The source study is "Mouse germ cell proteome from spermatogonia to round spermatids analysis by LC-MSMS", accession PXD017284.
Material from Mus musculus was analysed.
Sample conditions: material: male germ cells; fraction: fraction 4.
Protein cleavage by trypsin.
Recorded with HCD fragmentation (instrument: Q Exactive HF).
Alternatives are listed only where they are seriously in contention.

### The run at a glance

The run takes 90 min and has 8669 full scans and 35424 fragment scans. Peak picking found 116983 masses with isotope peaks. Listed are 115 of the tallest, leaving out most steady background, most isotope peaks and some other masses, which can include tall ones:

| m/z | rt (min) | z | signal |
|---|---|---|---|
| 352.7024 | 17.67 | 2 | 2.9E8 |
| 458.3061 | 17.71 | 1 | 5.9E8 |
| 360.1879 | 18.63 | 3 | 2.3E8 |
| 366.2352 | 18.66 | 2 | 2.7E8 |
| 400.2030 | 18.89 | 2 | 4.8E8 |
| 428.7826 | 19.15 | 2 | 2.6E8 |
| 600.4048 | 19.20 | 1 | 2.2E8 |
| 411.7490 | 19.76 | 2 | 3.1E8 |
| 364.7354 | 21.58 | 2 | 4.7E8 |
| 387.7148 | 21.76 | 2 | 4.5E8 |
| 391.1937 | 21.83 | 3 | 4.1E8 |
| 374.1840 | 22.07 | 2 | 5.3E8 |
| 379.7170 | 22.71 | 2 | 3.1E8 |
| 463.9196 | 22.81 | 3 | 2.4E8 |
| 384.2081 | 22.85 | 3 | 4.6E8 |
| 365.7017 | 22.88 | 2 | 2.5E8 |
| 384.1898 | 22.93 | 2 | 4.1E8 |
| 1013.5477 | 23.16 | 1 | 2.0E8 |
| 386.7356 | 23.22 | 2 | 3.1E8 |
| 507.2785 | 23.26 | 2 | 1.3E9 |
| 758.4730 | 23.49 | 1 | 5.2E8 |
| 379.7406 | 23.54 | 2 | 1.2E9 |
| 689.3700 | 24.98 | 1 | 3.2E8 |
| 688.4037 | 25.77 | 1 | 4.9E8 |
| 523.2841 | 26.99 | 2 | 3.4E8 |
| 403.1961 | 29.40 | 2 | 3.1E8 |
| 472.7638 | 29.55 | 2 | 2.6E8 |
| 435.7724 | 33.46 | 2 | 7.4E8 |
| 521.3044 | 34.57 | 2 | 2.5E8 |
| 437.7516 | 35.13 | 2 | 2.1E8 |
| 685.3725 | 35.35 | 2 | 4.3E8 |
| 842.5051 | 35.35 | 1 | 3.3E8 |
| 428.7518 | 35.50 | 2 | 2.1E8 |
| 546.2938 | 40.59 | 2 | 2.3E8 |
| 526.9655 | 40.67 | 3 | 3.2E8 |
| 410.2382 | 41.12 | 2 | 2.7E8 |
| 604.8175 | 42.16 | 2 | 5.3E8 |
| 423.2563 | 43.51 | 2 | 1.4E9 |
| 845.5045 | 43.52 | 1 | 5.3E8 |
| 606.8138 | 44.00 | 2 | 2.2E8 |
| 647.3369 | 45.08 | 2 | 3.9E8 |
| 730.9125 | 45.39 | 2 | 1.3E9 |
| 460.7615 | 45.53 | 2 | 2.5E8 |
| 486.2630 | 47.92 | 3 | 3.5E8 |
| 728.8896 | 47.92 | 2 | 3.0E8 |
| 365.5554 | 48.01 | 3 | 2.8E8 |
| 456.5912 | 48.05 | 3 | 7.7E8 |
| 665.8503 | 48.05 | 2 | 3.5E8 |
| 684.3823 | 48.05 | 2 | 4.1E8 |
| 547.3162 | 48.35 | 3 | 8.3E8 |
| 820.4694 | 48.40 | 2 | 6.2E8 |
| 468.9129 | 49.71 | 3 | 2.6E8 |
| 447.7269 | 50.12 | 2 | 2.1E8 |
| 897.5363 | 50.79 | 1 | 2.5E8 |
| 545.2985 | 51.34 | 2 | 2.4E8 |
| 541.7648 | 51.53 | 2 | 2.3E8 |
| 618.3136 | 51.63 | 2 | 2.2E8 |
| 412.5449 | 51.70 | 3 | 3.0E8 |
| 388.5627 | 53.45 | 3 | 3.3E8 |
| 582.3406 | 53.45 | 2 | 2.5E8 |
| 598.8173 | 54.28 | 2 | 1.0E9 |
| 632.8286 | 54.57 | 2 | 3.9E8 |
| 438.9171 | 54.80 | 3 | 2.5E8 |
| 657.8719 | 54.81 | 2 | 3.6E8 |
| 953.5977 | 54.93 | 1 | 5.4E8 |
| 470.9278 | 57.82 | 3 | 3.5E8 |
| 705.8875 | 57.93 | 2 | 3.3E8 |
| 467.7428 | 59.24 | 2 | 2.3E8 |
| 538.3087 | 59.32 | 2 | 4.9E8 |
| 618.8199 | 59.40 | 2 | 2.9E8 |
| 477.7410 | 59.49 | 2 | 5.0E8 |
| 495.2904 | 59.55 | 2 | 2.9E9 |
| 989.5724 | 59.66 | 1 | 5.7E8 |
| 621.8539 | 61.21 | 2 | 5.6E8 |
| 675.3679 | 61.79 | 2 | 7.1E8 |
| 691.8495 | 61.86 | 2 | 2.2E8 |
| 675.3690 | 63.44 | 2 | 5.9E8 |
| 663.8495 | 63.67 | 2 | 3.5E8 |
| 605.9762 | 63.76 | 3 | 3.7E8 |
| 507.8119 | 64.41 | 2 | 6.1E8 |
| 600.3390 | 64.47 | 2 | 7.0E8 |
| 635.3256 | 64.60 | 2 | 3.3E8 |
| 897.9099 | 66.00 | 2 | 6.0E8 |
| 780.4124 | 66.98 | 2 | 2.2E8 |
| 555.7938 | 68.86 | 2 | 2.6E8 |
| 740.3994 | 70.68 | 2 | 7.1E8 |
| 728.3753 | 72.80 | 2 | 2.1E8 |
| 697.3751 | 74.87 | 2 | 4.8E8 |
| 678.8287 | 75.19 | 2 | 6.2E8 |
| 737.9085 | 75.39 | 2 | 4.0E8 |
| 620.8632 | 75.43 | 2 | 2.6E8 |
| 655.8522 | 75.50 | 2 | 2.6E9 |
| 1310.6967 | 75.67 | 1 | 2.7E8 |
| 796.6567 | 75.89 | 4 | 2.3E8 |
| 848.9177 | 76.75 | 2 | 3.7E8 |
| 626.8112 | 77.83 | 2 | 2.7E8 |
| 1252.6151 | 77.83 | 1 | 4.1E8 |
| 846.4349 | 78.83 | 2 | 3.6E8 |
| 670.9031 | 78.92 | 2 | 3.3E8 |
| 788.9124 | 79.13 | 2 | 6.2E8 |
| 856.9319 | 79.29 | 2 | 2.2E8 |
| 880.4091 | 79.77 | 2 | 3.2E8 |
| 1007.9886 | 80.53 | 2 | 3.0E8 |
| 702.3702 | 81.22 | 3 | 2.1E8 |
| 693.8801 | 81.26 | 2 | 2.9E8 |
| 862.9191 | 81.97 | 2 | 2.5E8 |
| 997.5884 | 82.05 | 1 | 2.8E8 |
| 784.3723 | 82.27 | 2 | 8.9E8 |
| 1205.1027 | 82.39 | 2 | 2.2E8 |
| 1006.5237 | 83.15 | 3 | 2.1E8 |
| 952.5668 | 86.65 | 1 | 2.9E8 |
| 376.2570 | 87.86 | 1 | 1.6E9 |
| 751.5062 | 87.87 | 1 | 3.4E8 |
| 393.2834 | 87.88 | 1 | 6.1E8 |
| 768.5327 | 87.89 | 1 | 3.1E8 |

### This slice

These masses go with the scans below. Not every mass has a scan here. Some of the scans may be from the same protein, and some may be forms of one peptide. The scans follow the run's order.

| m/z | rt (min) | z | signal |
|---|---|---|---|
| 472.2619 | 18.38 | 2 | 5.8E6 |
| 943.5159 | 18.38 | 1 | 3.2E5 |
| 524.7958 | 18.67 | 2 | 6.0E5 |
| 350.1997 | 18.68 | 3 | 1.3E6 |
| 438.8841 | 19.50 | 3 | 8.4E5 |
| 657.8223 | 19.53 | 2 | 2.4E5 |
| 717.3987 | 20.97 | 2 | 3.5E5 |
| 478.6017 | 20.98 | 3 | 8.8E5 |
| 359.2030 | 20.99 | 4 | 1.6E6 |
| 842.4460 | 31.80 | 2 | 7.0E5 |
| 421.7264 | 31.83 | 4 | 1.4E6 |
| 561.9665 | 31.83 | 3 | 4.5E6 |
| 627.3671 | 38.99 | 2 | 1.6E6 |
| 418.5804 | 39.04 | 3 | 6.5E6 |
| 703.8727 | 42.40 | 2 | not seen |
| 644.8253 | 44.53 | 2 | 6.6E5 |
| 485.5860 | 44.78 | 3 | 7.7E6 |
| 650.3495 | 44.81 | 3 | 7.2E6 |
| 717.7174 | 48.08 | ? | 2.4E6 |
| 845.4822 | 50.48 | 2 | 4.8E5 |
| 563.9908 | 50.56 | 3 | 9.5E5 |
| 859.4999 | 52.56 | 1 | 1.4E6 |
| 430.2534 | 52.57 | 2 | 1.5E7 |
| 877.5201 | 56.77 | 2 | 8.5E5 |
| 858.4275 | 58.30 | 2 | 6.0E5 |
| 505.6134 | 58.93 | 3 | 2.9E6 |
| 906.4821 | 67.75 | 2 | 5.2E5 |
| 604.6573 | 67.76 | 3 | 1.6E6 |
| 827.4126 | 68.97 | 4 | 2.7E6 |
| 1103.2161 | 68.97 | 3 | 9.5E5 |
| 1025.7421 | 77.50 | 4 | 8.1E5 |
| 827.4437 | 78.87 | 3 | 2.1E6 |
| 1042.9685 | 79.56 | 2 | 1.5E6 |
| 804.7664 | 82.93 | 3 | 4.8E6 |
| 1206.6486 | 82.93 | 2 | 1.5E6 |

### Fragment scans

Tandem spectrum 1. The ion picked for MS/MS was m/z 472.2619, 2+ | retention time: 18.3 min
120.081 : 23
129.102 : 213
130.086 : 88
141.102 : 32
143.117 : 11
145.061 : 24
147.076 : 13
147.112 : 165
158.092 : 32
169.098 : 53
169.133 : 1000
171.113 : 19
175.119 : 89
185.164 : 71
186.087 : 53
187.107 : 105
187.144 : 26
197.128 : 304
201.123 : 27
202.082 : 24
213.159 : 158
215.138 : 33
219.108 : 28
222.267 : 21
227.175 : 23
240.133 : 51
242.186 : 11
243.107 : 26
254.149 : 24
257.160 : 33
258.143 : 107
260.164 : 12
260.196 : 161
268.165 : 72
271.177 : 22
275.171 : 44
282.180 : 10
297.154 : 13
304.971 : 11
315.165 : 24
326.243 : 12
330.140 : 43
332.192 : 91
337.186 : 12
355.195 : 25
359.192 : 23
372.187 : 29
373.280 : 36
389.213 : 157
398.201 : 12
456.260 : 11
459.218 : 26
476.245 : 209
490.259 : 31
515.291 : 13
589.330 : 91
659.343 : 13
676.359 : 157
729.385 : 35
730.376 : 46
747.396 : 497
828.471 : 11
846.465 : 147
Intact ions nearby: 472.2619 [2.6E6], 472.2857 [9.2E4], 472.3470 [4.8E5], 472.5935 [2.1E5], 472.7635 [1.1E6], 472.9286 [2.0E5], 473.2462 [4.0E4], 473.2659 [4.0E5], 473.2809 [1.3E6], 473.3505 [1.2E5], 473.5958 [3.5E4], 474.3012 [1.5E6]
Peptide call: PVASLSGGQK
Confidence: 99%
Other contenders: none found
Protein: ATP-binding cassette sub-family F member 3 (Abcf3, Q8K268)
Matched peaks:
m/z 169.133: a2
m/z 747.396: y8
m/z 197.128: b2
m/z 129.102: y1-H2O
m/z 476.245: y5
m/z 147.112: y1
m/z 676.359: y7
m/z 389.213: y4
m/z 846.465: y9
m/z 258.143: y2-NH3
m/z 589.330: y6
m/z 332.192: y3
m/z 130.086: y1-NH3
m/z 268.165: b3
m/z 186.087: internal GQ
m/z 730.376: y8-NH3
m/z 275.171: y2
m/z 330.140: internal SGGQ
m/z 729.385: y8-H2O
m/z 257.160: y2-H2O
m/z 158.092: internal GQ-CO
m/z 372.187: y4-NH3
m/z 201.123: internal SL
m/z 243.107: internal GGQ
m/z 459.218: y5-NH3
m/z 355.195: b4
m/z 202.082: internal SGG
m/z 145.061: internal SG
m/z 315.165: y3-NH3
m/z 359.192: internal ASLS
m/z 171.113: internal VA
m/z 337.186: b4-H2O
m/z 143.117: internal VA-CO

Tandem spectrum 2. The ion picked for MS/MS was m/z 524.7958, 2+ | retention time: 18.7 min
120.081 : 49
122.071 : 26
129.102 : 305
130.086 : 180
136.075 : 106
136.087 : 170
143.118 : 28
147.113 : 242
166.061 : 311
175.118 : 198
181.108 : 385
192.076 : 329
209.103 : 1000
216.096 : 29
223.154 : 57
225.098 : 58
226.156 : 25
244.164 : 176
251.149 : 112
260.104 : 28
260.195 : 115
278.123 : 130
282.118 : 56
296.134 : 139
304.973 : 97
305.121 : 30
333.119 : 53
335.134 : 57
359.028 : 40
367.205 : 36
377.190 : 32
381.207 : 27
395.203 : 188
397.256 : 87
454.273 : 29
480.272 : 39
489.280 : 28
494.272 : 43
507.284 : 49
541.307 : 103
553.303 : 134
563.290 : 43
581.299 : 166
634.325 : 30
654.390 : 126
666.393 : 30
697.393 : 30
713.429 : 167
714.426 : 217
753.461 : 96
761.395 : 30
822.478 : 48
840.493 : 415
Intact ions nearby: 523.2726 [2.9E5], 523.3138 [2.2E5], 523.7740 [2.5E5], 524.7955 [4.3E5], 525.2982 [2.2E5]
Peptide call: AHSVLSGHLK
Confidence: 99%
Other contenders: none found
Protein: RecQ-like DNA helicase BLM (Blm, O88700)
Matched peaks:
m/z 209.103: b2
m/z 840.493: y8
m/z 181.108: a2
m/z 129.102: y1-H2O
m/z 147.113: y1
m/z 395.203: b4
m/z 130.086: y1-NH3
m/z 296.134: b3
m/z 278.123: b3-H2O
m/z 654.390: y6
m/z 260.195: y2
m/z 251.149: internal HL
m/z 541.307: y5
m/z 753.461: y7
m/z 397.256: y3
m/z 225.098: internal HS
m/z 223.154: internal HL-CO
m/z 282.118: internal SGH
m/z 822.478: y8-H2O
m/z 480.272: y9-H2O++
m/z 377.190: b4-H2O
m/z 634.325: b7-H2O
m/z 454.273: y4
m/z 489.280: y9++

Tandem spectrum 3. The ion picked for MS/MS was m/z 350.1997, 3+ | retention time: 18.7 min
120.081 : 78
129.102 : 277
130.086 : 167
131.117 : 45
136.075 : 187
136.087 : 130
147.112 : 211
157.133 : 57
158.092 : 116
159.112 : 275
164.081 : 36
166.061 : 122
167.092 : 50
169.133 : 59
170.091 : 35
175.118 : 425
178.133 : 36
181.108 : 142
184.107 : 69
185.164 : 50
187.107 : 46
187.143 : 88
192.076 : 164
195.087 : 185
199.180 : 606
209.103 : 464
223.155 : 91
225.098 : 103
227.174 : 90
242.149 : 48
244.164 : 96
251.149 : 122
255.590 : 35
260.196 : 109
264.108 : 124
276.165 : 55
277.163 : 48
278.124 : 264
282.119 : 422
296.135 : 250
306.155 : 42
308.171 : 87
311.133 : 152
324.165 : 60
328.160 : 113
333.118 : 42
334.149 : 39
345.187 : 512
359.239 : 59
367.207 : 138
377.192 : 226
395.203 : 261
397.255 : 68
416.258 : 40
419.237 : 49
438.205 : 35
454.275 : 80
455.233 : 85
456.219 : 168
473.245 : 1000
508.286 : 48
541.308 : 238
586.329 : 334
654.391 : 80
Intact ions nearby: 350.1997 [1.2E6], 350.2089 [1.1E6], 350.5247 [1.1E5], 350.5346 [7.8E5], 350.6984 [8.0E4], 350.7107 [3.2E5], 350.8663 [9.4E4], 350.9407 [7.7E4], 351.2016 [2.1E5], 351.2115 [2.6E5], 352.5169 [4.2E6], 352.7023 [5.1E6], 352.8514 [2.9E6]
The same neutral mass as scan 2, at another charge and at about the same time. Shared peaks include that scan's b3, b4, y1, y2, y3, y4, y5 and y6.
Peptide call: AHSVLSGHLK
Confidence: 99%
Other contenders: none found
Protein: RecQ-like DNA helicase BLM (Blm, O88700)
Matched peaks:
m/z 209.103: b2
m/z 282.119: internal SGH
m/z 129.102: y1-H2O
m/z 278.124: b3-H2O
m/z 395.203: b4
m/z 296.135: b3
m/z 541.308: y5
m/z 377.192: b4-H2O
m/z 147.112: y1
m/z 130.086: y1-NH3
m/z 181.108: a2
m/z 367.207: a4
m/z 264.108: internal SGH-H2O
m/z 260.196: y2
m/z 308.171: internal GHL
m/z 654.391: y6
m/z 454.275: y4
m/z 397.255: y3
m/z 324.165: internal HSV
m/z 508.286: b5
m/z 306.155: internal HSV-H2O

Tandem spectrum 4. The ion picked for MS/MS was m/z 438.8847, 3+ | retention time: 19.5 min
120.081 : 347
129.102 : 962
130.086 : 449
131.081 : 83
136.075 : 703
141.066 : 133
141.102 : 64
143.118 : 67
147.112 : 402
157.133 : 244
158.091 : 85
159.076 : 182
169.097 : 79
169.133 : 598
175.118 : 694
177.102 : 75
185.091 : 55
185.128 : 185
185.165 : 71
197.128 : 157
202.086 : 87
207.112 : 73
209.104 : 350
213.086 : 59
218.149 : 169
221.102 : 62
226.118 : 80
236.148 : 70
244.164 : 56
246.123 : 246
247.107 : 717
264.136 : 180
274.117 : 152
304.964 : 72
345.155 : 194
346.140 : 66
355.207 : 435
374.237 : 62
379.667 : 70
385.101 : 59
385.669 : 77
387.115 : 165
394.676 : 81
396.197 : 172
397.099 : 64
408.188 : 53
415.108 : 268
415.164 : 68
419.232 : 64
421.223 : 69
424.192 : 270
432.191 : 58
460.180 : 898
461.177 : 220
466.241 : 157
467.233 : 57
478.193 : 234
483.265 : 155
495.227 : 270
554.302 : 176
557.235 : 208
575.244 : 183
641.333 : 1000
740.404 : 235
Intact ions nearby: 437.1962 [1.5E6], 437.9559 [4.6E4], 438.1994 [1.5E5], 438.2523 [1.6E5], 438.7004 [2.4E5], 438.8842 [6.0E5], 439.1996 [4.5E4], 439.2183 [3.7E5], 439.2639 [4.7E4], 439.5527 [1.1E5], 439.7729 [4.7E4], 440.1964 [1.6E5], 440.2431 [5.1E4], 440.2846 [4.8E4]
Peptide call: QYADPVSAQHAK
Confidence: 99%
Other contenders: none found
Protein: Polypyrimidine tract-binding protein 1 (Ptbp1, P17225)
Matched peaks:
m/z 641.333: y6
m/z 129.102: y1-H2O
m/z 460.180: b4-H2O
m/z 136.075: imm. Y
m/z 169.133: internal PV-CO
m/z 130.086: y1-NH3
m/z 355.207: y3
m/z 147.112: y1
m/z 209.104: internal HA
m/z 424.192: internal SAQH
m/z 740.404: y7
m/z 478.193: b4
m/z 557.235: b5-H2O
m/z 345.155: b3-H2O
m/z 575.244: b5
m/z 159.076: internal SA
m/z 264.136: a2
m/z 554.302: y5
m/z 396.197: y11+++
m/z 218.149: y2
m/z 197.128: internal PV
m/z 466.241: y4-NH3
m/z 483.265: y4
m/z 274.117: b2-H2O
m/z 141.066: internal SA-H2O
m/z 131.081: internal SA-CO
m/z 346.140: b3-NH3
m/z 419.232: y8++
m/z 213.086: internal DP
m/z 185.091: internal DP-CO

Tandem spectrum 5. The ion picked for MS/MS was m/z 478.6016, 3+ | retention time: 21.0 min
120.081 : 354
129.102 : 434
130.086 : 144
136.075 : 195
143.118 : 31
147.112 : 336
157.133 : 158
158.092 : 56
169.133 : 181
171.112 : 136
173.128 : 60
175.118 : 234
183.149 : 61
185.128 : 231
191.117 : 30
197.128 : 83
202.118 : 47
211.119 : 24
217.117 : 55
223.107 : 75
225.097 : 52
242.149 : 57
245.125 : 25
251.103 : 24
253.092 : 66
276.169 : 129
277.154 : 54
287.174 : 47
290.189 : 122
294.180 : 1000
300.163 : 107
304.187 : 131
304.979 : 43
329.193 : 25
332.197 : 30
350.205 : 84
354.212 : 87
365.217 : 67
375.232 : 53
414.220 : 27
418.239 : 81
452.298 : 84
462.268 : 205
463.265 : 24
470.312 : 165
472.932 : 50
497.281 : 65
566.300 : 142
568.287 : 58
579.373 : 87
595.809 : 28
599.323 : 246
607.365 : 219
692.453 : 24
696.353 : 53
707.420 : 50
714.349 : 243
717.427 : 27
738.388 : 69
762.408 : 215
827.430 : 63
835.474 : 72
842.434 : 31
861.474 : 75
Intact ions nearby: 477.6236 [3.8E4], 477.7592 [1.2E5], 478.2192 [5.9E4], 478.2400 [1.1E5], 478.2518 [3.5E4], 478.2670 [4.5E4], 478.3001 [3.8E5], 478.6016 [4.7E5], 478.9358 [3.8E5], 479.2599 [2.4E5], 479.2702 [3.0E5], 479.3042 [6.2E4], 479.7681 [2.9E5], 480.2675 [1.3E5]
Peptide call: RVLTHIDHSLSR
Confidence: 99%
Other contenders: none found
Protein: Methionine--tRNA ligase, cytoplasmic (Mars1, Q68FL6)
Matched peaks:
m/z 120.081: b2-NH3++
m/z 599.323: y5
m/z 714.349: y6
m/z 175.118: y1
m/z 607.365: b5
m/z 462.268: y4
m/z 470.312: b4
m/z 304.187: b5++
m/z 300.163: y5++
m/z 579.373: a5
m/z 452.298: b4-H2O
m/z 418.239: b7++
m/z 835.474: b7
m/z 827.430: y7
m/z 158.092: y1-NH3
m/z 375.232: y3
m/z 472.932: precursor-NH3+++
m/z 414.220: y7++
m/z 245.125: y2-NH3

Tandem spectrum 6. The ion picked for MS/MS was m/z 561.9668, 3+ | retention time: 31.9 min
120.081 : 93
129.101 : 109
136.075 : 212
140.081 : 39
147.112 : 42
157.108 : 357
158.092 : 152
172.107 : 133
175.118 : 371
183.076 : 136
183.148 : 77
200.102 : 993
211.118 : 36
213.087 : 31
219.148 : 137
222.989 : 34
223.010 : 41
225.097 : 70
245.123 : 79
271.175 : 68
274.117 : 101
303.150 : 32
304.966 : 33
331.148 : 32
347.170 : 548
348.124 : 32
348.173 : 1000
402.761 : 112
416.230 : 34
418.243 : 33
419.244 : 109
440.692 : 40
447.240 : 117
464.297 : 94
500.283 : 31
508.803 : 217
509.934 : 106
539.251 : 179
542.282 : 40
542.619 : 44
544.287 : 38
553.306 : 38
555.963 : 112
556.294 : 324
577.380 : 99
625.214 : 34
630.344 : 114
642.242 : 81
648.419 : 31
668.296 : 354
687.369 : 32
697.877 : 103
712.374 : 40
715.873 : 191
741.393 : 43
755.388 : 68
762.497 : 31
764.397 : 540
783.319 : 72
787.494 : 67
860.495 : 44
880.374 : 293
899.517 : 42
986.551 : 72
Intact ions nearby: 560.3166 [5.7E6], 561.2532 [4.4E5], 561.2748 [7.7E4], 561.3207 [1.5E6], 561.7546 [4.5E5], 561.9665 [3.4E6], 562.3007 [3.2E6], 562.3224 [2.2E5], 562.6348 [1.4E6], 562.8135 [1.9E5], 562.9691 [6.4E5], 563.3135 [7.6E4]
Peptide call: RPPLLARPDEGGYSR
Confidence: 99%
Other contenders: none found
Protein: Periphilin-1 (Pphln1, Q8K2H1)
Matched peaks:
m/z 764.397: y14++
m/z 175.118: y1
m/z 157.108: y1-H2O
m/z 668.296: y6
m/z 556.294: precursor-NH3+++
m/z 880.374: y8
m/z 508.803: b9++
m/z 136.075: imm. Y
m/z 715.873: y13++
m/z 539.251: y5
m/z 158.092: y1-NH3
m/z 630.344: b12++
m/z 402.761: b7++
m/z 555.963: precursor-H2O+++
m/z 509.934: y14+++
m/z 577.380: b5
m/z 464.297: b4
m/z 245.123: y2-NH3
m/z 783.319: y7
m/z 755.388: b14++
m/z 787.494: b7-NH3
m/z 440.692: y8++
m/z 500.283: b9-NH3++
m/z 648.419: b6
m/z 213.087: internal PD

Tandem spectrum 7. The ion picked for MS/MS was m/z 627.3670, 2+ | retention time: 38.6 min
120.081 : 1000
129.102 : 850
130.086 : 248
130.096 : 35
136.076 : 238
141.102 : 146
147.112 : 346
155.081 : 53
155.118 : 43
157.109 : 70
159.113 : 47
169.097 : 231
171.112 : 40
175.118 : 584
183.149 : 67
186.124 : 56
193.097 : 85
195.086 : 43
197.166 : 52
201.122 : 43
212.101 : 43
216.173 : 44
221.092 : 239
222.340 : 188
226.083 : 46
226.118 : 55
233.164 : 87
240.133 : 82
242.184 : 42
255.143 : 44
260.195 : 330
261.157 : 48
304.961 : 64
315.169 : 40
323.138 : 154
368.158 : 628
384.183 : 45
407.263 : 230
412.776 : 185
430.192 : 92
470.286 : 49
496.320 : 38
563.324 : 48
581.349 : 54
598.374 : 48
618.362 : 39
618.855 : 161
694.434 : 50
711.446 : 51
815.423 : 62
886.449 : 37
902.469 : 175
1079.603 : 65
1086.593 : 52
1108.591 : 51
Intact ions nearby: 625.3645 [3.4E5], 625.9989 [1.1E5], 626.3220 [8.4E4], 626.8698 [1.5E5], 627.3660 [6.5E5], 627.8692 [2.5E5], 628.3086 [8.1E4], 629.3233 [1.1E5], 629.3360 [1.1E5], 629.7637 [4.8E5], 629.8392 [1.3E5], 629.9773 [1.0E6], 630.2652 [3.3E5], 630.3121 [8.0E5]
Peptide call: KGEDILGPLRR
Confidence: 99%
Other contenders: none found
Protein: Methionine--tRNA ligase, cytoplasmic (Mars1, Q68FL6)
Matched peaks:
m/z 175.118: y1
m/z 169.097: b2-NH3
m/z 412.776: y7++
m/z 618.855: precursor-NH3++
m/z 430.192: b4
m/z 157.109: y1-H2O
m/z 1079.603: b10
m/z 186.124: b2
m/z 581.349: y5-NH3
m/z 1108.591: y10-NH3
m/z 694.434: y6-NH3
m/z 470.286: y8++
m/z 598.374: y5
m/z 563.324: y10++
m/z 315.169: b3
m/z 618.362: precursor-H2O++

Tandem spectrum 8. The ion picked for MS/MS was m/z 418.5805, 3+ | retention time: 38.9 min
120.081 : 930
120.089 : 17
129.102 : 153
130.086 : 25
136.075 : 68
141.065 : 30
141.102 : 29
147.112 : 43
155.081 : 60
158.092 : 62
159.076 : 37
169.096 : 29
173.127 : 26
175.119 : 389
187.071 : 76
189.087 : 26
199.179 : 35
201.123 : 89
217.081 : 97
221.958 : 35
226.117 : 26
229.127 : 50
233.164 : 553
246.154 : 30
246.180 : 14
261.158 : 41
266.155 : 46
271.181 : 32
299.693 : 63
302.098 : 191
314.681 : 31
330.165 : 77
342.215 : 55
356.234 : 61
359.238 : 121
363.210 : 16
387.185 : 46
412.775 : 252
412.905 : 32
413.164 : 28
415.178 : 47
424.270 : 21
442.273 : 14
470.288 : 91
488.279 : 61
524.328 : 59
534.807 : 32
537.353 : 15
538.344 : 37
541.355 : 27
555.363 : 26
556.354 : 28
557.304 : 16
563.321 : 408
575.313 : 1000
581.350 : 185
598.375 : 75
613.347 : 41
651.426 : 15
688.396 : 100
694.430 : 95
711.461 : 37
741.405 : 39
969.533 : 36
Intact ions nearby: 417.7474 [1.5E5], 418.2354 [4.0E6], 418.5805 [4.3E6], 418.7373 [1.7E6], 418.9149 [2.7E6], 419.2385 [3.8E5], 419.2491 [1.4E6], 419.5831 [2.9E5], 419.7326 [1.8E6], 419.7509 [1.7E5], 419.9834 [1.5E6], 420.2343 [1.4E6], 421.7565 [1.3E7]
Same neutral mass as scan 7, at another charge and at about the same time. Shared peaks include scan 7's y1, y5, y7++, y8++ and y10++.
Peptide call: KGEDILGPLRR
Confidence: 99%
Other contenders: none found
Protein: Methionine--tRNA ligase, cytoplasmic (Mars1, Q68FL6)
Matched peaks:
m/z 563.321: y10++
m/z 175.119: y1
m/z 412.775: y7++
m/z 302.098: internal GED
m/z 581.350: y5-NH3
m/z 694.430: y6-NH3
m/z 470.288: y8++
m/z 598.375: y5
m/z 299.693: y5++
m/z 158.092: y1-NH3
m/z 356.234: y6++
m/z 524.328: y4-NH3
m/z 415.178: internal GEDI
m/z 711.461: y6
m/z 271.181: y4++
m/z 412.905: precursor-NH3+++
m/z 534.807: y9++
m/z 169.096: b2-NH3
m/z 413.164: b4-NH3
m/z 541.355: y4

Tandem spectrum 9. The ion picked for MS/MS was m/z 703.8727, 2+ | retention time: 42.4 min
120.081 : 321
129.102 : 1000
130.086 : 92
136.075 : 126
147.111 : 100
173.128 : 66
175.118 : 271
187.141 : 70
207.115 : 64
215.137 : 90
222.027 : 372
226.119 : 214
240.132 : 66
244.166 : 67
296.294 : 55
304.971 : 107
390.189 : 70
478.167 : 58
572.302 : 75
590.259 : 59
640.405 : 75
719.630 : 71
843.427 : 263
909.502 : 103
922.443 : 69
Peptide call: none found

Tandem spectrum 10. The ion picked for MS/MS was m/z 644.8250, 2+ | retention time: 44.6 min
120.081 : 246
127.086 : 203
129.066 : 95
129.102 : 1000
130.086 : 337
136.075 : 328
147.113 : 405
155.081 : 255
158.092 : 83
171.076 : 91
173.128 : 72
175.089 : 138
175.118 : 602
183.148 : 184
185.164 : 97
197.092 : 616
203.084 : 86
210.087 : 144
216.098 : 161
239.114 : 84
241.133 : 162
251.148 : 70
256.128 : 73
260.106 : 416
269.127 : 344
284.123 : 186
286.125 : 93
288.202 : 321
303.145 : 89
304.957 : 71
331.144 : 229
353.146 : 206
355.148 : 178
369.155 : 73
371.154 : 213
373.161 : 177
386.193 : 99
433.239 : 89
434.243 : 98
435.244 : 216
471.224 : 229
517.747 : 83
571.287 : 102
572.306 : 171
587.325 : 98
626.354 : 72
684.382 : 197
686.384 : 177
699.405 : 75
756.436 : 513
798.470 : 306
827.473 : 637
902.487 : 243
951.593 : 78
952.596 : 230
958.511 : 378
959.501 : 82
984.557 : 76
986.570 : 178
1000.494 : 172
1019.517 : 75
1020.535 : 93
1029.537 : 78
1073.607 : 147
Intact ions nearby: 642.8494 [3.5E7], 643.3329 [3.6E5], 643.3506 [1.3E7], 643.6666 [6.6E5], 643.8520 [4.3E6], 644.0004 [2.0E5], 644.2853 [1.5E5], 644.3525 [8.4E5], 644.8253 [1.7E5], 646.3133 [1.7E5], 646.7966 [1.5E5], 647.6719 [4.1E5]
Peptide call: AGMAMAGQSPVLR
Confidence: 99%
Other contenders: none found
Protein: Polypyrimidine tract-binding protein 1 (Ptbp1, P17225)
Matched peaks:
m/z 827.473: y8
m/z 175.118: y1
m/z 756.436: y7
m/z 260.106: b3
m/z 958.511: y9
m/z 288.202: y2
m/z 331.144: b4
m/z 129.066: b2
m/z 158.092: y1-NH3
m/z 1029.537: y10

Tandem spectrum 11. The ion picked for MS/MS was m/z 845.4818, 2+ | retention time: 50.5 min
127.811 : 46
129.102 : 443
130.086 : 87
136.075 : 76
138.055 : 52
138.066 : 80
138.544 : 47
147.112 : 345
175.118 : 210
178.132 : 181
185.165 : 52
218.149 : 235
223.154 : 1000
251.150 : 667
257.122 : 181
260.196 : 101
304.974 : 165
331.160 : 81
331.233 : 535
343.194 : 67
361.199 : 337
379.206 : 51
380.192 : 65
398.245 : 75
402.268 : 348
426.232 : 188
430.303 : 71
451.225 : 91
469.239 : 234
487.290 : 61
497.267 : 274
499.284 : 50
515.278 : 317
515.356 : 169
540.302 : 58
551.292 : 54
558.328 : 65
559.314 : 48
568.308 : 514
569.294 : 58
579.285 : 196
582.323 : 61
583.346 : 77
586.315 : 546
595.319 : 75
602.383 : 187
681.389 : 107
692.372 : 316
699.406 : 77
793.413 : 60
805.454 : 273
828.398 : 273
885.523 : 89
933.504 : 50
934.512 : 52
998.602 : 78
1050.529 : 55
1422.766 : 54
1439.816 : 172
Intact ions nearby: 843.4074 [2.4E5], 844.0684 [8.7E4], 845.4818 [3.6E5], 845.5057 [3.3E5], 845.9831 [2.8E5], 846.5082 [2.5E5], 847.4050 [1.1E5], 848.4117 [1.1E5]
Peptide call: HIQAELLQQQAVLAK
Confidence: 99%
Other contenders: none found
Protein: Sperm-associated antigen 5 (Spag5, Q7TME2)
Matched peaks:
m/z 223.154: a2
m/z 251.150: b2
m/z 586.315: b10-H2O++
m/z 331.233: y3
m/z 129.102: y1-H2O
m/z 147.112: y1
m/z 361.199: b3-H2O
m/z 692.372: b6
m/z 805.454: b7
m/z 218.149: y2
m/z 579.285: b5
m/z 257.122: internal QQ
m/z 1439.816: y13
m/z 885.523: y8
m/z 130.086: y1-NH3
m/z 998.602: y9
m/z 595.319: b10++
m/z 430.303: y4
m/z 551.292: a5
m/z 934.512: b8 isotope
m/z 379.206: b3
m/z 933.504: b8

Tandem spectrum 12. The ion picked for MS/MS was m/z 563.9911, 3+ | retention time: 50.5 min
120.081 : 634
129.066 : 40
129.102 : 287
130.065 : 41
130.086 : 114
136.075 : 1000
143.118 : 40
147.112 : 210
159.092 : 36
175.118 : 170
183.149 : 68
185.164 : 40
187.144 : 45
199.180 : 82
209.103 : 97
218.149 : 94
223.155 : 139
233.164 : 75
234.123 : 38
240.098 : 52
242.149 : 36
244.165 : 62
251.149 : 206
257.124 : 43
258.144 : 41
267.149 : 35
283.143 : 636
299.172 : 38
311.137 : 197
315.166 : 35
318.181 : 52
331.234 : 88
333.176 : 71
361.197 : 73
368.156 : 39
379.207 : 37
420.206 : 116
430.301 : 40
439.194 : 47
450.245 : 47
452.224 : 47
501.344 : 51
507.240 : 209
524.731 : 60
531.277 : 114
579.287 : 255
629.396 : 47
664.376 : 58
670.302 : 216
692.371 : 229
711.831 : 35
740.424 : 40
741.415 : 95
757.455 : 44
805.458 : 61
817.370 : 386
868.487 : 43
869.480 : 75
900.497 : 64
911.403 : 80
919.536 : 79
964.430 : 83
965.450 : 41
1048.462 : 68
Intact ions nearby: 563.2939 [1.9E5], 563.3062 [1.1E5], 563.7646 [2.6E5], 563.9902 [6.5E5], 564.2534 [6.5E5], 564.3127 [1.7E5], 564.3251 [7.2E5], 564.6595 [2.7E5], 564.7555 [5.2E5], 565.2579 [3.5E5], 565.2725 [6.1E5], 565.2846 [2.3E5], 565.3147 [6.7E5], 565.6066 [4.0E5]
The same neutral mass as scan 11, in a different charge state and at about the same time. Shared peaks include that scan's b3, b5, b6, b7, y1, y2, y3 and y4.
Peptide call: HIQAELLQQQAVLAK
Confidence: 99%
Other contenders: none found
Protein: Sperm-associated antigen 5 (Spag5, Q7TME2)
Matched peaks:
m/z 129.102: y1-H2O
m/z 579.287: b5
m/z 692.371: b6
m/z 147.112: y1
m/z 251.149: b2
m/z 223.155: a2
m/z 130.086: y1-NH3
m/z 218.149: y2
m/z 331.234: y3
m/z 361.197: b3-H2O
m/z 805.458: b7
m/z 664.376: a6
m/z 629.396: y6
m/z 450.245: b4
m/z 757.455: y7
m/z 868.487: y8-NH3
m/z 740.424: y7-NH3
m/z 430.301: y4
m/z 299.172: internal QAV
m/z 379.207: b3
Further peaks fit a co-eluting peptide: YFFYSSGEK (2+), giving b2 311.137, y3 333.176, y4 420.206, y5 507.240, y6 670.302, y7 817.370

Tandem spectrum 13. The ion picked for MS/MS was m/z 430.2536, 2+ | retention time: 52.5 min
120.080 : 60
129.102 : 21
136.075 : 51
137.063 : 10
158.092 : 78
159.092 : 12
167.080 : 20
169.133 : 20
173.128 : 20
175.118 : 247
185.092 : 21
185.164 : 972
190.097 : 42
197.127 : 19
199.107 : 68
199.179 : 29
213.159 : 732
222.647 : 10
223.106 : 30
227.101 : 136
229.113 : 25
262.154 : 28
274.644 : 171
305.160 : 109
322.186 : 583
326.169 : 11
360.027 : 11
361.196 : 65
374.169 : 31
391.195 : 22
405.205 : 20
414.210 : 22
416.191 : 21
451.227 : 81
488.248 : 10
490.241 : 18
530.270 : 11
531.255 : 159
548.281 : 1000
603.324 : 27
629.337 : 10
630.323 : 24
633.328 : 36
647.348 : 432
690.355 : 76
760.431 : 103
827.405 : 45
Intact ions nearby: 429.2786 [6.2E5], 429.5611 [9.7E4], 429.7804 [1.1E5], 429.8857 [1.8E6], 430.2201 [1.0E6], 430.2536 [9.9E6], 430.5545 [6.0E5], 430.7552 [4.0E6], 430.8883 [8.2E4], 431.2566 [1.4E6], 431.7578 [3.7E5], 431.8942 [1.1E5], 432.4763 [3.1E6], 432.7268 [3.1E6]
Peptide call: VLVPEFR
Confidence: 99%
Other contenders: none found
Protein: Reproductive homeobox 2A (Rhox2a, Q9D4Y3)
Matched peaks:
m/z 548.281: y4
m/z 185.164: a2
m/z 213.159: b2
m/z 322.186: y2
m/z 647.348: y5
m/z 175.118: y1
m/z 274.644: y4++
m/z 531.255: y4-NH3
m/z 227.101: internal PE
m/z 305.160: y2-NH3
m/z 760.431: y6
m/z 451.227: y3
m/z 158.092: y1-NH3
m/z 199.107: internal PE-CO
m/z 120.080: imm. F
m/z 374.169: internal PEF
m/z 630.323: y5-NH3
m/z 169.133: internal VP-CO
m/z 197.127: internal VP
m/z 530.270: y4-H2O
m/z 326.169: internal VPE
m/z 629.337: y5-H2O

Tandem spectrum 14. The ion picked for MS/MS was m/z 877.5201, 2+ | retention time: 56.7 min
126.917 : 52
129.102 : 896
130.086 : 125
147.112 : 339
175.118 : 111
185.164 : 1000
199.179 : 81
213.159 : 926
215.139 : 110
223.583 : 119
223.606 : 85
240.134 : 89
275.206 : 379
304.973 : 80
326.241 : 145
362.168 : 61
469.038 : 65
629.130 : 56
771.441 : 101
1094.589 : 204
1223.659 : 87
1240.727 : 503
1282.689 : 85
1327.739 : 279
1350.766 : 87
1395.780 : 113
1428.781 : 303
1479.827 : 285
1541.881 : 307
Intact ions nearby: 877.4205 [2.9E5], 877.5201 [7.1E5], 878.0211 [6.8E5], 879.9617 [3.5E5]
Peptide call: VILTSPLIRDELEKK
Confidence: 90%
Other contenders: none found
Protein: Spermatid perinuclear RNA-binding protein (Strbp, Q91WM1)
Matched peaks:
m/z 185.164: a2
m/z 213.159: b2
m/z 129.102: y1-H2O
m/z 1240.727: y10
m/z 275.206: y2
m/z 147.112: y1
m/z 1541.881: y13
m/z 1428.781: y12
m/z 1479.827: b13
m/z 1327.739: y11
m/z 326.241: b3
m/z 130.086: y1-NH3
m/z 215.139: internal LT
m/z 771.441: y13++
m/z 1350.766: b12

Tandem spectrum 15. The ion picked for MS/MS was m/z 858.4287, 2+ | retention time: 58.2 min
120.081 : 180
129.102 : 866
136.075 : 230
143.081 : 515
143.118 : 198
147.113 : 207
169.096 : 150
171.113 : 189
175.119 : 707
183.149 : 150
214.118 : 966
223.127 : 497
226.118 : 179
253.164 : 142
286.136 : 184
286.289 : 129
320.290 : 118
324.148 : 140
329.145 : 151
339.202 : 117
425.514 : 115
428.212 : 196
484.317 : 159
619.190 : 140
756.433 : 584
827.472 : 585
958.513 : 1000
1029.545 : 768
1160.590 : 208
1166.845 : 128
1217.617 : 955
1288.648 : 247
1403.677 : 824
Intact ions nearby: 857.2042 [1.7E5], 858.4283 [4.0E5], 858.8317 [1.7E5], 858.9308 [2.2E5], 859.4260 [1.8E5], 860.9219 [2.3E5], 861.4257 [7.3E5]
Against scan 10, this peptide measures about 427.21 Da heavier. Recurring here: that scan's y1, y7, y8, y9 and y10.
Peptide call: AAAVDAGMAMAGQSPVLR
Confidence: 99%
Other contenders: none found
Protein: Polypyrimidine tract-binding protein 1 (Ptbp1, P17225)
Matched peaks:
m/z 958.513: y9
m/z 214.118: b3
m/z 1217.617: y12
m/z 1403.677: y14
m/z 1029.545: y10
m/z 175.119: y1
m/z 827.472: y8
m/z 756.433: y7
m/z 143.081: b2
m/z 1288.648: y13
m/z 1160.590: y11
m/z 143.118: internal AV-CO
m/z 428.212: b5
m/z 171.113: internal AV
m/z 484.317: y4

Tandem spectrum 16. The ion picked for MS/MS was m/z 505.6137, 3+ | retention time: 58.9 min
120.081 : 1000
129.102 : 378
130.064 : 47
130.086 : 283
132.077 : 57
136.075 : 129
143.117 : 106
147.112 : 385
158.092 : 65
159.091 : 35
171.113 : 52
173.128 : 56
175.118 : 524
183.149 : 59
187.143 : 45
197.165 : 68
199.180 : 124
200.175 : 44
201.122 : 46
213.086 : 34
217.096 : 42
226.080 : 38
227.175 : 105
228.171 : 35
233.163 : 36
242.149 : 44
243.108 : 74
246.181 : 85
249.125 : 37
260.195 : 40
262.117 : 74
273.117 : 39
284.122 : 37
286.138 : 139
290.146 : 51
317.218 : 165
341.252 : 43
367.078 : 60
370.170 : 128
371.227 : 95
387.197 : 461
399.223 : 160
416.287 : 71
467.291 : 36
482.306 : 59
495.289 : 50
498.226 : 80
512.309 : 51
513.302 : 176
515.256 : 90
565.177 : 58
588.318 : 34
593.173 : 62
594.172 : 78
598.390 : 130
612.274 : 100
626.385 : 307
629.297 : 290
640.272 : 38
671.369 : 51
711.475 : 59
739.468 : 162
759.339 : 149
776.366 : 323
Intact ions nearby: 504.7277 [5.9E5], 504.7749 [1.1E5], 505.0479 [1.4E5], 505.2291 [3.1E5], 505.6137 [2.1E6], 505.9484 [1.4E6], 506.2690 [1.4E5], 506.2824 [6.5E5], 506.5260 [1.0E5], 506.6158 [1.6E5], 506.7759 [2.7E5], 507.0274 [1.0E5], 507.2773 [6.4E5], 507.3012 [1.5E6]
Peptide call: KVLGDLIFNQPDR
Confidence: 99%
Other contenders: none found
Protein: Dephospho-CoA kinase domain-containing protein (Dcakd, Q8BHC4)
Matched peaks:
m/z 120.081: imm. F
m/z 175.118: y1
m/z 387.197: y3
m/z 776.366: y6
m/z 626.385: b6
m/z 629.297: y5
m/z 513.302: b5
m/z 739.468: b7
m/z 399.223: internal LGDL
m/z 759.339: y6-NH3
m/z 286.138: internal LGD
m/z 598.390: a6
m/z 370.170: y3-NH3
m/z 199.180: internal LI-CO
m/z 143.117: internal LG-CO
m/z 227.175: internal LI
m/z 612.274: y5-NH3
m/z 515.256: y4
m/z 498.226: y4-NH3
m/z 243.108: internal NQ
m/z 262.117: internal FN
m/z 158.092: y1-NH3
m/z 711.475: a7
m/z 171.113: internal LG
m/z 290.146: y2
m/z 495.289: b5-H2O
m/z 200.175: a2
m/z 341.252: b3
m/z 273.117: y2-NH3
m/z 249.125: y4-H2O++
m/z 228.171: b2
m/z 213.086: internal PD

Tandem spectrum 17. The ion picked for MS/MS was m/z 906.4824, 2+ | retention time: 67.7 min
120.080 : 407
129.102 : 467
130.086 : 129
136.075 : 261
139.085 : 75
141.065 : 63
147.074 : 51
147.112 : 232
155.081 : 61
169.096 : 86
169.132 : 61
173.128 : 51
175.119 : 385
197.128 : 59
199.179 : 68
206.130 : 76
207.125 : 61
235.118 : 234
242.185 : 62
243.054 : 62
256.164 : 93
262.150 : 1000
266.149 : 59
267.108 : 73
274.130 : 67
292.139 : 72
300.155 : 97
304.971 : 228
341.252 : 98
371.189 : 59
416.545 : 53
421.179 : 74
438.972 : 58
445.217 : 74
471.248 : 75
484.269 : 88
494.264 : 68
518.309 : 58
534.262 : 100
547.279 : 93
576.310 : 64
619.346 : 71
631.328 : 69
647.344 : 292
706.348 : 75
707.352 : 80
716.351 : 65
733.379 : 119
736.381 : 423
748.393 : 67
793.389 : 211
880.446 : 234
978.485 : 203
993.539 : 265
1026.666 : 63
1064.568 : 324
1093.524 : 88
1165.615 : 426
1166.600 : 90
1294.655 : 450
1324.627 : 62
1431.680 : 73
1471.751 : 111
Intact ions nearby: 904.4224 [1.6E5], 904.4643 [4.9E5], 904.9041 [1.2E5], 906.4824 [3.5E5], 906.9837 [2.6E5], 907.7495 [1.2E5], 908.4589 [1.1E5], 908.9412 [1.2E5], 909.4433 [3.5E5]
Peptide call: LLGPHETALFSVAVDSR
Confidence: 99%
Other contenders: none found
Protein: Guanine nucleotide-exchange factor SEC12 (Preb, Q9WUQ2)
Matched peaks:
m/z 262.150: y2
m/z 1294.655: y12
m/z 1165.615: y11
m/z 120.080: imm. F
m/z 175.119: y1
m/z 1064.568: y10
m/z 647.344: b6
m/z 993.539: y9
m/z 235.118: internal PH
m/z 880.446: y8
m/z 793.389: y15++
m/z 733.379: y7
m/z 547.279: y5
m/z 1166.600: b11
m/z 707.352: y13-H2O++
m/z 421.179: internal GPHE
m/z 267.108: internal HE
m/z 292.139: internal GPH
m/z 199.179: a2
m/z 748.393: b7
m/z 716.351: y13++
m/z 155.081: internal GP
m/z 518.309: b5

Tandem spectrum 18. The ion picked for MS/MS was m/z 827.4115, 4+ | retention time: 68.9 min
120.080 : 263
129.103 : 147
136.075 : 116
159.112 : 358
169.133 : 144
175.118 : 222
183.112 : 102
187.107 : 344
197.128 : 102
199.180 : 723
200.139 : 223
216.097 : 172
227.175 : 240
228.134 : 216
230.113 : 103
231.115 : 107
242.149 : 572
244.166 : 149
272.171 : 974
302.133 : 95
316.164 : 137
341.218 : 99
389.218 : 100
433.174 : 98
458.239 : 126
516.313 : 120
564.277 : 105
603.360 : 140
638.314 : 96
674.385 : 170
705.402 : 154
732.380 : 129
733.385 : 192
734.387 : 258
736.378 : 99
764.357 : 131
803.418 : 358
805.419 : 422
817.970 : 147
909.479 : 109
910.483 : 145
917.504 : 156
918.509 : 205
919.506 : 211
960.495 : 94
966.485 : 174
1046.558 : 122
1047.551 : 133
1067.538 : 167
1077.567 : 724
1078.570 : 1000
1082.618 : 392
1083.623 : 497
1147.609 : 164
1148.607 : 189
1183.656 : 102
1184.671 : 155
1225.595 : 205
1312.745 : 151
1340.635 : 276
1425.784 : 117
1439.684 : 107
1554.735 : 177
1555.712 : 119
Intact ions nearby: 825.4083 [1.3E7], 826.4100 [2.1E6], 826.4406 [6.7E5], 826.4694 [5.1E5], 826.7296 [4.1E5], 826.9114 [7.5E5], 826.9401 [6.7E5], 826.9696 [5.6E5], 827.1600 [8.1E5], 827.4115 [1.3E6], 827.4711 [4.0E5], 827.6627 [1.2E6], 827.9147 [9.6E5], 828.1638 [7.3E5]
Peptide call: LLSQSGPVHAPVFTMSVDVDGTTYEASGPSKK isolated at M+1
Confidence: 90%
Other contenders: none found
Protein: Spermatid perinuclear RNA-binding protein (Strbp, Q91WM1)
Matched peaks:
m/z 199.180: a2
m/z 803.418: y8
m/z 1340.635: y13
m/z 120.080: imm. F
m/z 227.175: b2
m/z 919.506: b9
m/z 1225.595: y12
m/z 1554.735: y15
m/z 966.485: y9
m/z 216.097: internal ASG
m/z 674.385: y7
m/z 1067.538: y10
m/z 129.103: y1-H2O
m/z 516.313: y5
m/z 136.075: imm. Y
m/z 1439.684: y14
m/z 433.174: internal MSVD
m/z 302.133: internal SVD

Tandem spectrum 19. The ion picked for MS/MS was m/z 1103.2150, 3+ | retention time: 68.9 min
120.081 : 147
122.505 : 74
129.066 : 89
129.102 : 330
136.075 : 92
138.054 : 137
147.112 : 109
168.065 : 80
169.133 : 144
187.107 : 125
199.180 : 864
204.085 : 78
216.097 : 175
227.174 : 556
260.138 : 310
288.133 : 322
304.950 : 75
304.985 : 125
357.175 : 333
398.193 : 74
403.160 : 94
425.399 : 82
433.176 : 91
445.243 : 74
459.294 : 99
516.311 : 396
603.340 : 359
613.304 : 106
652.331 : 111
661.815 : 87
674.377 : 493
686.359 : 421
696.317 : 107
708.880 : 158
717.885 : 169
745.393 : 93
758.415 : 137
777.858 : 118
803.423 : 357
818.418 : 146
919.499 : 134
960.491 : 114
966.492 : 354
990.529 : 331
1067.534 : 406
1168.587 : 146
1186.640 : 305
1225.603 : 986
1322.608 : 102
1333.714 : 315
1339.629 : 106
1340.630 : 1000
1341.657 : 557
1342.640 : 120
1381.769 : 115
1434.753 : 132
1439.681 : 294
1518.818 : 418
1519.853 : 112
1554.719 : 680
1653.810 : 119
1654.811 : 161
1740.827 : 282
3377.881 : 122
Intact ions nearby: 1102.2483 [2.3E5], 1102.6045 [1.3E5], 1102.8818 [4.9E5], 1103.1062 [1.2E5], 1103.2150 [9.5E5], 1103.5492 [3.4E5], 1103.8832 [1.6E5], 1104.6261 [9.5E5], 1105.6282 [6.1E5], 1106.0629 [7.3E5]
Peptide call: LLSQSGPVHAPVFTMSVDVDGTTYEASGPSKK isolated at M+2
Confidence: 99%
Other contenders: none found
Protein: Spermatid perinuclear RNA-binding protein (Strbp, Q91WM1)
Matched peaks:
m/z 1340.630: y13
m/z 1225.603: y12
m/z 199.180: a2
m/z 1554.719: y15
m/z 227.174: b2
m/z 674.377: y7
m/z 1067.534: y10
m/z 516.311: y5
m/z 603.340: y6
m/z 803.423: y8
m/z 966.492: y9
m/z 990.529: b10
m/z 129.102: y1-H2O
m/z 1333.714: b13
m/z 1186.640: b12
m/z 1439.681: y14
m/z 1740.827: y17
m/z 216.097: internal SQ
m/z 717.885: b14++
m/z 1654.811: y16 isotope
m/z 708.880: b14-H2O++
m/z 120.081: imm. F
m/z 1168.587: y11
m/z 818.418: b16-NH3++
m/z 919.499: b9
m/z 1434.753: b14
m/z 187.107: internal SV
m/z 1653.810: y16
m/z 777.858: y15++
m/z 147.112: y1
m/z 613.304: y12++
m/z 1322.608: y13-H2O
m/z 459.294: y4
m/z 136.075: imm. Y
m/z 433.176: internal MSVD
m/z 661.815: y13-H2O++
m/z 445.243: internal PVFT

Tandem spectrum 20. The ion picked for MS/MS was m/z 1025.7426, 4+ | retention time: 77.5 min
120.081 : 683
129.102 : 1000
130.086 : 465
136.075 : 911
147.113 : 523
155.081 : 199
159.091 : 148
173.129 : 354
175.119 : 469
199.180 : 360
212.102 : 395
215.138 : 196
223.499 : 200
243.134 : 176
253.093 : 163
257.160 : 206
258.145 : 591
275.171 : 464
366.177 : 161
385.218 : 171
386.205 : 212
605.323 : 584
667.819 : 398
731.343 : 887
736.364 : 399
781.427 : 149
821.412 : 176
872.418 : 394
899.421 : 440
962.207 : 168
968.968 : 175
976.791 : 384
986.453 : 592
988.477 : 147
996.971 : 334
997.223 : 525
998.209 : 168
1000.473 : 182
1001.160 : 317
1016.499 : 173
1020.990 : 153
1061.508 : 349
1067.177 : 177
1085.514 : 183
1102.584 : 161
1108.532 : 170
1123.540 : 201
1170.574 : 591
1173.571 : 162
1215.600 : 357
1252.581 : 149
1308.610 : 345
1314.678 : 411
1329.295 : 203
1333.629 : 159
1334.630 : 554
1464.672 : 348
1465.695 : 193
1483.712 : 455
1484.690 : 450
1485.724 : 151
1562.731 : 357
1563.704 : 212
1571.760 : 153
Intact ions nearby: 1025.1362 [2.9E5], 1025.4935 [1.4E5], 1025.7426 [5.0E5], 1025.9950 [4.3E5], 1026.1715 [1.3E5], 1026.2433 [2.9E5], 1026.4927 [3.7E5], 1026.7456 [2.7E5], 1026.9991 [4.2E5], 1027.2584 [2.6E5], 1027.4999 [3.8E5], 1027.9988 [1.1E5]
Peptide call: RVMECLASGILLPGGPGLHDPCERDPTDALSYMTTQQK
Confidence: 90%
Other contenders: none found
Protein: Spermatid perinuclear RNA-binding protein (Strbp, Q91WM1)
Matched peaks:
m/z 129.102: y1-H2O
m/z 136.075: imm. Y
m/z 120.081: b2-NH3++
m/z 986.453: y8
m/z 258.145: y2-NH3
m/z 1170.574: y10
m/z 605.323: y5
m/z 147.113: y1
m/z 130.086: y1-NH3
m/z 275.171: y2
m/z 1483.712: y13
m/z 899.421: y7
m/z 736.364: y6
m/z 212.102: internal PGG
m/z 872.418: b8-H2O
m/z 386.205: y3-NH3
m/z 257.160: y2-H2O
m/z 1123.540: y32+++
m/z 1465.695: b28++
m/z 385.218: y3-H2O
m/z 1173.571: b23++
m/z 366.177: internal LHD

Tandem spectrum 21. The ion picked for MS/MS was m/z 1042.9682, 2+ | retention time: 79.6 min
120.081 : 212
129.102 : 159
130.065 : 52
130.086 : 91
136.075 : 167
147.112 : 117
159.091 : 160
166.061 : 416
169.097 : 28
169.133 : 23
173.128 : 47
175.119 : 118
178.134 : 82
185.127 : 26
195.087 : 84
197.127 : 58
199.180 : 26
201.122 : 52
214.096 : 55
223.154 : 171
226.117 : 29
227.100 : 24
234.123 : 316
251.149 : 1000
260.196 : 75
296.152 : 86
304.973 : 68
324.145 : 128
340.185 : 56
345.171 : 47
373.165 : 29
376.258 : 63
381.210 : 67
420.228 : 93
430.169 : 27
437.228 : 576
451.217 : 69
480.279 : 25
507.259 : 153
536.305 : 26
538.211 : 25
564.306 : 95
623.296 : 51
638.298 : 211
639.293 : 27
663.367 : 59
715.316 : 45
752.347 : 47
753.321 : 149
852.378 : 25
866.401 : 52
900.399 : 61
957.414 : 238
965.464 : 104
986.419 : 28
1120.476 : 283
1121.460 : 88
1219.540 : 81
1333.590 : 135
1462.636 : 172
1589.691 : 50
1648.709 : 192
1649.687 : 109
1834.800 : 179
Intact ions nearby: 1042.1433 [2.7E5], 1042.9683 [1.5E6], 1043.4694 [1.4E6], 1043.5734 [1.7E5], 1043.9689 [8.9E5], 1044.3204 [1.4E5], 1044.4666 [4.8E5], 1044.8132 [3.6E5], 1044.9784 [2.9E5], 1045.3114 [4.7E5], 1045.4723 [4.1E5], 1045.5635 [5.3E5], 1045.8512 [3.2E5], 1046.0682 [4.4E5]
Peptide call: IHWWENVYGFDMSC[+57.0215]IK
Confidence: 99%
Other contenders: none found
Protein: Protein arginine N-methyltransferase 1 (Prmt1, Q9JIF0)
Matched peaks:
m/z 251.149: b2
m/z 437.228: b3
m/z 1120.476: y9
m/z 957.414: y8
m/z 120.081: imm. F
m/z 638.298: y5
m/z 1648.709: y13
m/z 1834.800: y14
m/z 1462.636: y12
m/z 223.154: a2
m/z 136.075: imm. Y
m/z 159.091: imm. W
m/z 129.102: y1-H2O
m/z 507.259: y4
m/z 753.321: y6
m/z 1333.590: y11
m/z 324.145: internal HW
m/z 147.112: y1
m/z 965.464: b7
m/z 420.228: y3
m/z 130.086: y1-NH3
m/z 296.152: internal HW-CO
m/z 1219.540: y10
m/z 260.196: y2
m/z 900.399: y7
m/z 866.401: b6
m/z 345.171: internal WW-CO
m/z 752.347: b5
m/z 715.316: b11-H2O++
m/z 373.165: internal WW
m/z 986.419: y15++
m/z 430.169: internal WEN

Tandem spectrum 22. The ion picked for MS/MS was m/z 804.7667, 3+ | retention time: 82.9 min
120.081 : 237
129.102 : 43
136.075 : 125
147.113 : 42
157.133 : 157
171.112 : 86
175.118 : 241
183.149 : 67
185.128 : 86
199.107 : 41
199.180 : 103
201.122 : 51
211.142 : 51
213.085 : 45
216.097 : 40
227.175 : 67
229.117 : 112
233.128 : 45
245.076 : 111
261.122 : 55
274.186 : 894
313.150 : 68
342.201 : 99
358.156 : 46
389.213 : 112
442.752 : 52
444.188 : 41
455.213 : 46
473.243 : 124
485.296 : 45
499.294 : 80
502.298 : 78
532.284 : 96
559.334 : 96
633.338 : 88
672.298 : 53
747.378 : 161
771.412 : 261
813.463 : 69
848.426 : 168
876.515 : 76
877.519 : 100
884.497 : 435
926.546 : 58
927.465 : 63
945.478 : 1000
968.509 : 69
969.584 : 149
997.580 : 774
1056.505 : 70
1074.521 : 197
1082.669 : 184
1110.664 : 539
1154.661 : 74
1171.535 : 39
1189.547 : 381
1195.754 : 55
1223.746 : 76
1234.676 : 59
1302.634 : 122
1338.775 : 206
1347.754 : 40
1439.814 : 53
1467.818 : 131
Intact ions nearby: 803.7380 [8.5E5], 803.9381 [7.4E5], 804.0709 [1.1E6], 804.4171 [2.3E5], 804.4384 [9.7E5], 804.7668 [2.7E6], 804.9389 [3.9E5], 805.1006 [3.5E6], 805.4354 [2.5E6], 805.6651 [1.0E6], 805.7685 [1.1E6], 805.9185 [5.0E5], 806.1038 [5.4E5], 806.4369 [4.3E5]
Peptide call: ALFARPDLLLLDEPTNMLDVR
Confidence: 99%
Other contenders: none found
Protein: ATP-binding cassette sub-family F member 3 (Abcf3, Q8K268)
Matched peaks:
m/z 945.478: y8
m/z 274.186: y2
m/z 997.580: b9
m/z 1110.664: b10
m/z 884.497: b8
m/z 1189.547: y10
m/z 771.412: b7
m/z 175.118: y1
m/z 120.081: imm. F
m/z 1338.775: b12
m/z 1074.521: y9
m/z 1082.669: a10
m/z 848.426: y7
m/z 747.378: y6
m/z 157.133: a2
m/z 969.584: a9
m/z 1467.818: b13
m/z 473.243: y8++
m/z 1302.634: y11
m/z 389.213: y3
m/z 229.117: internal DL
m/z 245.076: internal DE
m/z 199.180: internal LL-CO
m/z 342.201: internal DLL
m/z 559.334: b5
m/z 633.338: y5
m/z 171.112: internal PT-CO
m/z 185.128: b2
m/z 499.294: b9++
m/z 502.298: y4
m/z 1223.746: b11
m/z 1056.505: y9-H2O
m/z 313.150: internal PTN
m/z 227.175: internal LL
m/z 927.465: y8-H2O
m/z 1195.754: a11
m/z 1439.814: a13
m/z 672.298: internal PTNMLD
m/z 442.752: b8++
m/z 201.122: internal DL-CO
m/z 455.213: internal LDEP
m/z 213.085: internal PD
m/z 444.188: internal PTNM
m/z 199.107: internal PT
m/z 216.097: internal TN
m/z 1171.535: y10-H2O

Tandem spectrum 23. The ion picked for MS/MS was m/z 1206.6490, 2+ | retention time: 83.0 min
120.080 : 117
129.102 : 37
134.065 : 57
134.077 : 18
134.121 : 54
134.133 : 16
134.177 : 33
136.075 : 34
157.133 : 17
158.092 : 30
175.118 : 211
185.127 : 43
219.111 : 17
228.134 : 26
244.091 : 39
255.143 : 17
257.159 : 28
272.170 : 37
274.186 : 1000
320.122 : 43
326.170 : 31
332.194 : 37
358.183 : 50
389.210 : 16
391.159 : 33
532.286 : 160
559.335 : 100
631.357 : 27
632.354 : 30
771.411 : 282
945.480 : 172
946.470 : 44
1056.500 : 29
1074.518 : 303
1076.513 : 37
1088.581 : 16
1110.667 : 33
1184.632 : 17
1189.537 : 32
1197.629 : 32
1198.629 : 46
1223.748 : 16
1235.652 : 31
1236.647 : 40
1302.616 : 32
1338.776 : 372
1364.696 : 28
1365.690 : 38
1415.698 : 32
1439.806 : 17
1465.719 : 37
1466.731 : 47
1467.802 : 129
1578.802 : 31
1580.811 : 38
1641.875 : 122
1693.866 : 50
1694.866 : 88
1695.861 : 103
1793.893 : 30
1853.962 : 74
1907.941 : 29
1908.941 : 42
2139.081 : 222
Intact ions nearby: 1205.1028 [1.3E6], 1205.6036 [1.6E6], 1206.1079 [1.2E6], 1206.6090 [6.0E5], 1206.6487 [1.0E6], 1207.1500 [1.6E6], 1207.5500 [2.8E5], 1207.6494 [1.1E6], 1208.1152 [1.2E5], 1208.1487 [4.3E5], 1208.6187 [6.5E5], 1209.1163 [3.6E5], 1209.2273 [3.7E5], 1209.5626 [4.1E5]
The same neutral mass as scan 22, in a different charge state and at about the same time. Shared peaks include scan 22's b13, y1, y2, y3, y8, y9, y10 and y11.
Peptide call: ALFARPDLLLLDEPTNMLDVR
Confidence: 99%
Other contenders: none found
Protein: ATP-binding cassette sub-family F member 3 (Abcf3, Q8K268)
Matched peaks:
m/z 274.186: y2
m/z 1338.776: b12
m/z 1074.518: y9
m/z 771.411: b7
m/z 2139.081: b19
m/z 175.118: y1
m/z 945.480: y8
m/z 1467.802: b13
m/z 1641.875: y14
m/z 120.080: imm. F
m/z 559.335: b5
m/z 1853.962: y16
m/z 185.127: b2
m/z 332.194: b3
m/z 1110.667: b10
m/z 1415.698: y12
m/z 1197.629: precursor-H2O++
m/z 1302.616: y11
m/z 1189.537: y10
m/z 326.170: internal PDL
m/z 158.092: y1-NH3
m/z 1056.500: y9-H2O
m/z 257.159: y2-NH3
m/z 219.111: internal FA
m/z 157.133: a2
m/z 1223.748: b11
m/z 389.210: y3
Further peaks fit a co-eluting peptide: FDGALNVDLTEFQTNLVPYPR (2+), giving y2 272.170, b3 320.122, b4 391.159, y4 532.286, y5 631.357

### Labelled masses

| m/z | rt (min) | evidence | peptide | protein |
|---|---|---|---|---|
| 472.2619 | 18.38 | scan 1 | PVASLSGGQK | Abcf3 |
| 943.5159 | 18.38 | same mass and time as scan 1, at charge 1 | PVASLSGGQK | Abcf3 |
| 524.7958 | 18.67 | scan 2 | AHSVLSGHLK | Blm |
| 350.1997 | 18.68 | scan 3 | AHSVLSGHLK | Blm |
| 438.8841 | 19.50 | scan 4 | QYADPVSAQHAK | Ptbp1 |
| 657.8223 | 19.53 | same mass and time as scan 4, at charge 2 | QYADPVSAQHAK | Ptbp1 |
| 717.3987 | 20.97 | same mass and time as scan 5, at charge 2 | RVLTHIDHSLSR | Mars1 |
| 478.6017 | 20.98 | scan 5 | RVLTHIDHSLSR | Mars1 |
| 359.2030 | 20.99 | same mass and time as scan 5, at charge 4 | RVLTHIDHSLSR | Mars1 |
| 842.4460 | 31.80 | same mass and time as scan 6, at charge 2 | RPPLLARPDEGGYSR | Pphln1 |
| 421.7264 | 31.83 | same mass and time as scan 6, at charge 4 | RPPLLARPDEGGYSR | Pphln1 |
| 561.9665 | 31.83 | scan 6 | RPPLLARPDEGGYSR | Pphln1 |
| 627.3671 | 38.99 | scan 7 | KGEDILGPLRR | Mars1 |
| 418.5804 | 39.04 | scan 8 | KGEDILGPLRR | Mars1 |
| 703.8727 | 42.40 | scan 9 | unassigned | - |
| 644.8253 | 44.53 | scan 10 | AGMAMAGQSPVLR | Ptbp1 |
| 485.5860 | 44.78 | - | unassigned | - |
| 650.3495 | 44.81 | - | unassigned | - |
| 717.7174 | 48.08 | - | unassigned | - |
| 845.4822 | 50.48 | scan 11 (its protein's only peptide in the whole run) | HIQAELLQQQAVLAK | Spag5 (rests on one peptide) |
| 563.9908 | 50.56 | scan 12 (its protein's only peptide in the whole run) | HIQAELLQQQAVLAK | Spag5 (rests on one peptide) |
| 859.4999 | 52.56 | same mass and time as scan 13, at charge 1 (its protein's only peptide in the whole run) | VLVPEFR | Rhox2a (rests on one peptide) |
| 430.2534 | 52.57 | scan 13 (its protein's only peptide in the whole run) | VLVPEFR | Rhox2a (rests on one peptide) |
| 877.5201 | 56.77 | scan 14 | VILTSPLIRDELEKK | Strbp |
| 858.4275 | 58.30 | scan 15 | AAAVDAGMAMAGQSPVLR | Ptbp1 |
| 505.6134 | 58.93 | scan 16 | KVLGDLIFNQPDR | Dcakd |
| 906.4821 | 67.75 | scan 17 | LLGPHETALFSVAVDSR | Preb |
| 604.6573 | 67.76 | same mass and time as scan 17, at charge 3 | LLGPHETALFSVAVDSR | Preb |
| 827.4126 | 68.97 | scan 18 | LLSQSGPVHAPVFTMSVDVDGTTYEASGPSKK isolated at M+1 | Strbp |
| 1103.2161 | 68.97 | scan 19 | LLSQSGPVHAPVFTMSVDVDGTTYEASGPSKK isolated at M+2 | Strbp |
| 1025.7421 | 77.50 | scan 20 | RVMECLASGILLPGGPGLHDPCERDPTDALSYMTTQQK | Strbp |
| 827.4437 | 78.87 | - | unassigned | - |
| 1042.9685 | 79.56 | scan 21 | IHWWENVYGFDMSC[+57.0215]IK | Prmt1 |
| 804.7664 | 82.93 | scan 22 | ALFARPDLLLLDEPTNMLDVR | Abcf3 |
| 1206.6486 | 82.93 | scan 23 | ALFARPDLLLLDEPTNMLDVR | Abcf3 |

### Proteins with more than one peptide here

- Scans 1, 22 and 23: 2 peptides of ATP-binding cassette sub-family F member 3 (Abcf3, Q8K268). These scans cover residues 341-361 and 607-616 of its 709 residues.
- Scans 4, 10 and 15: 3 peptides of Polypyrimidine tract-binding protein 1 (Ptbp1, P17225). These scans cover residues 167-184 and 226-237 of its 555 residues.
- Scans 5, 7 and 8: 2 peptides of Methionine--tRNA ligase, cytoplasmic (Mars1, Q68FL6). These scans cover residues 109-130 of its 902 residues.
- Scans 14, 18, 19 and 20: 3 peptides of Spermatid perinuclear RNA-binding protein (Strbp, Q91WM1). These scans cover residues 162-176, 266-303 and 406-437 of its 672 residues.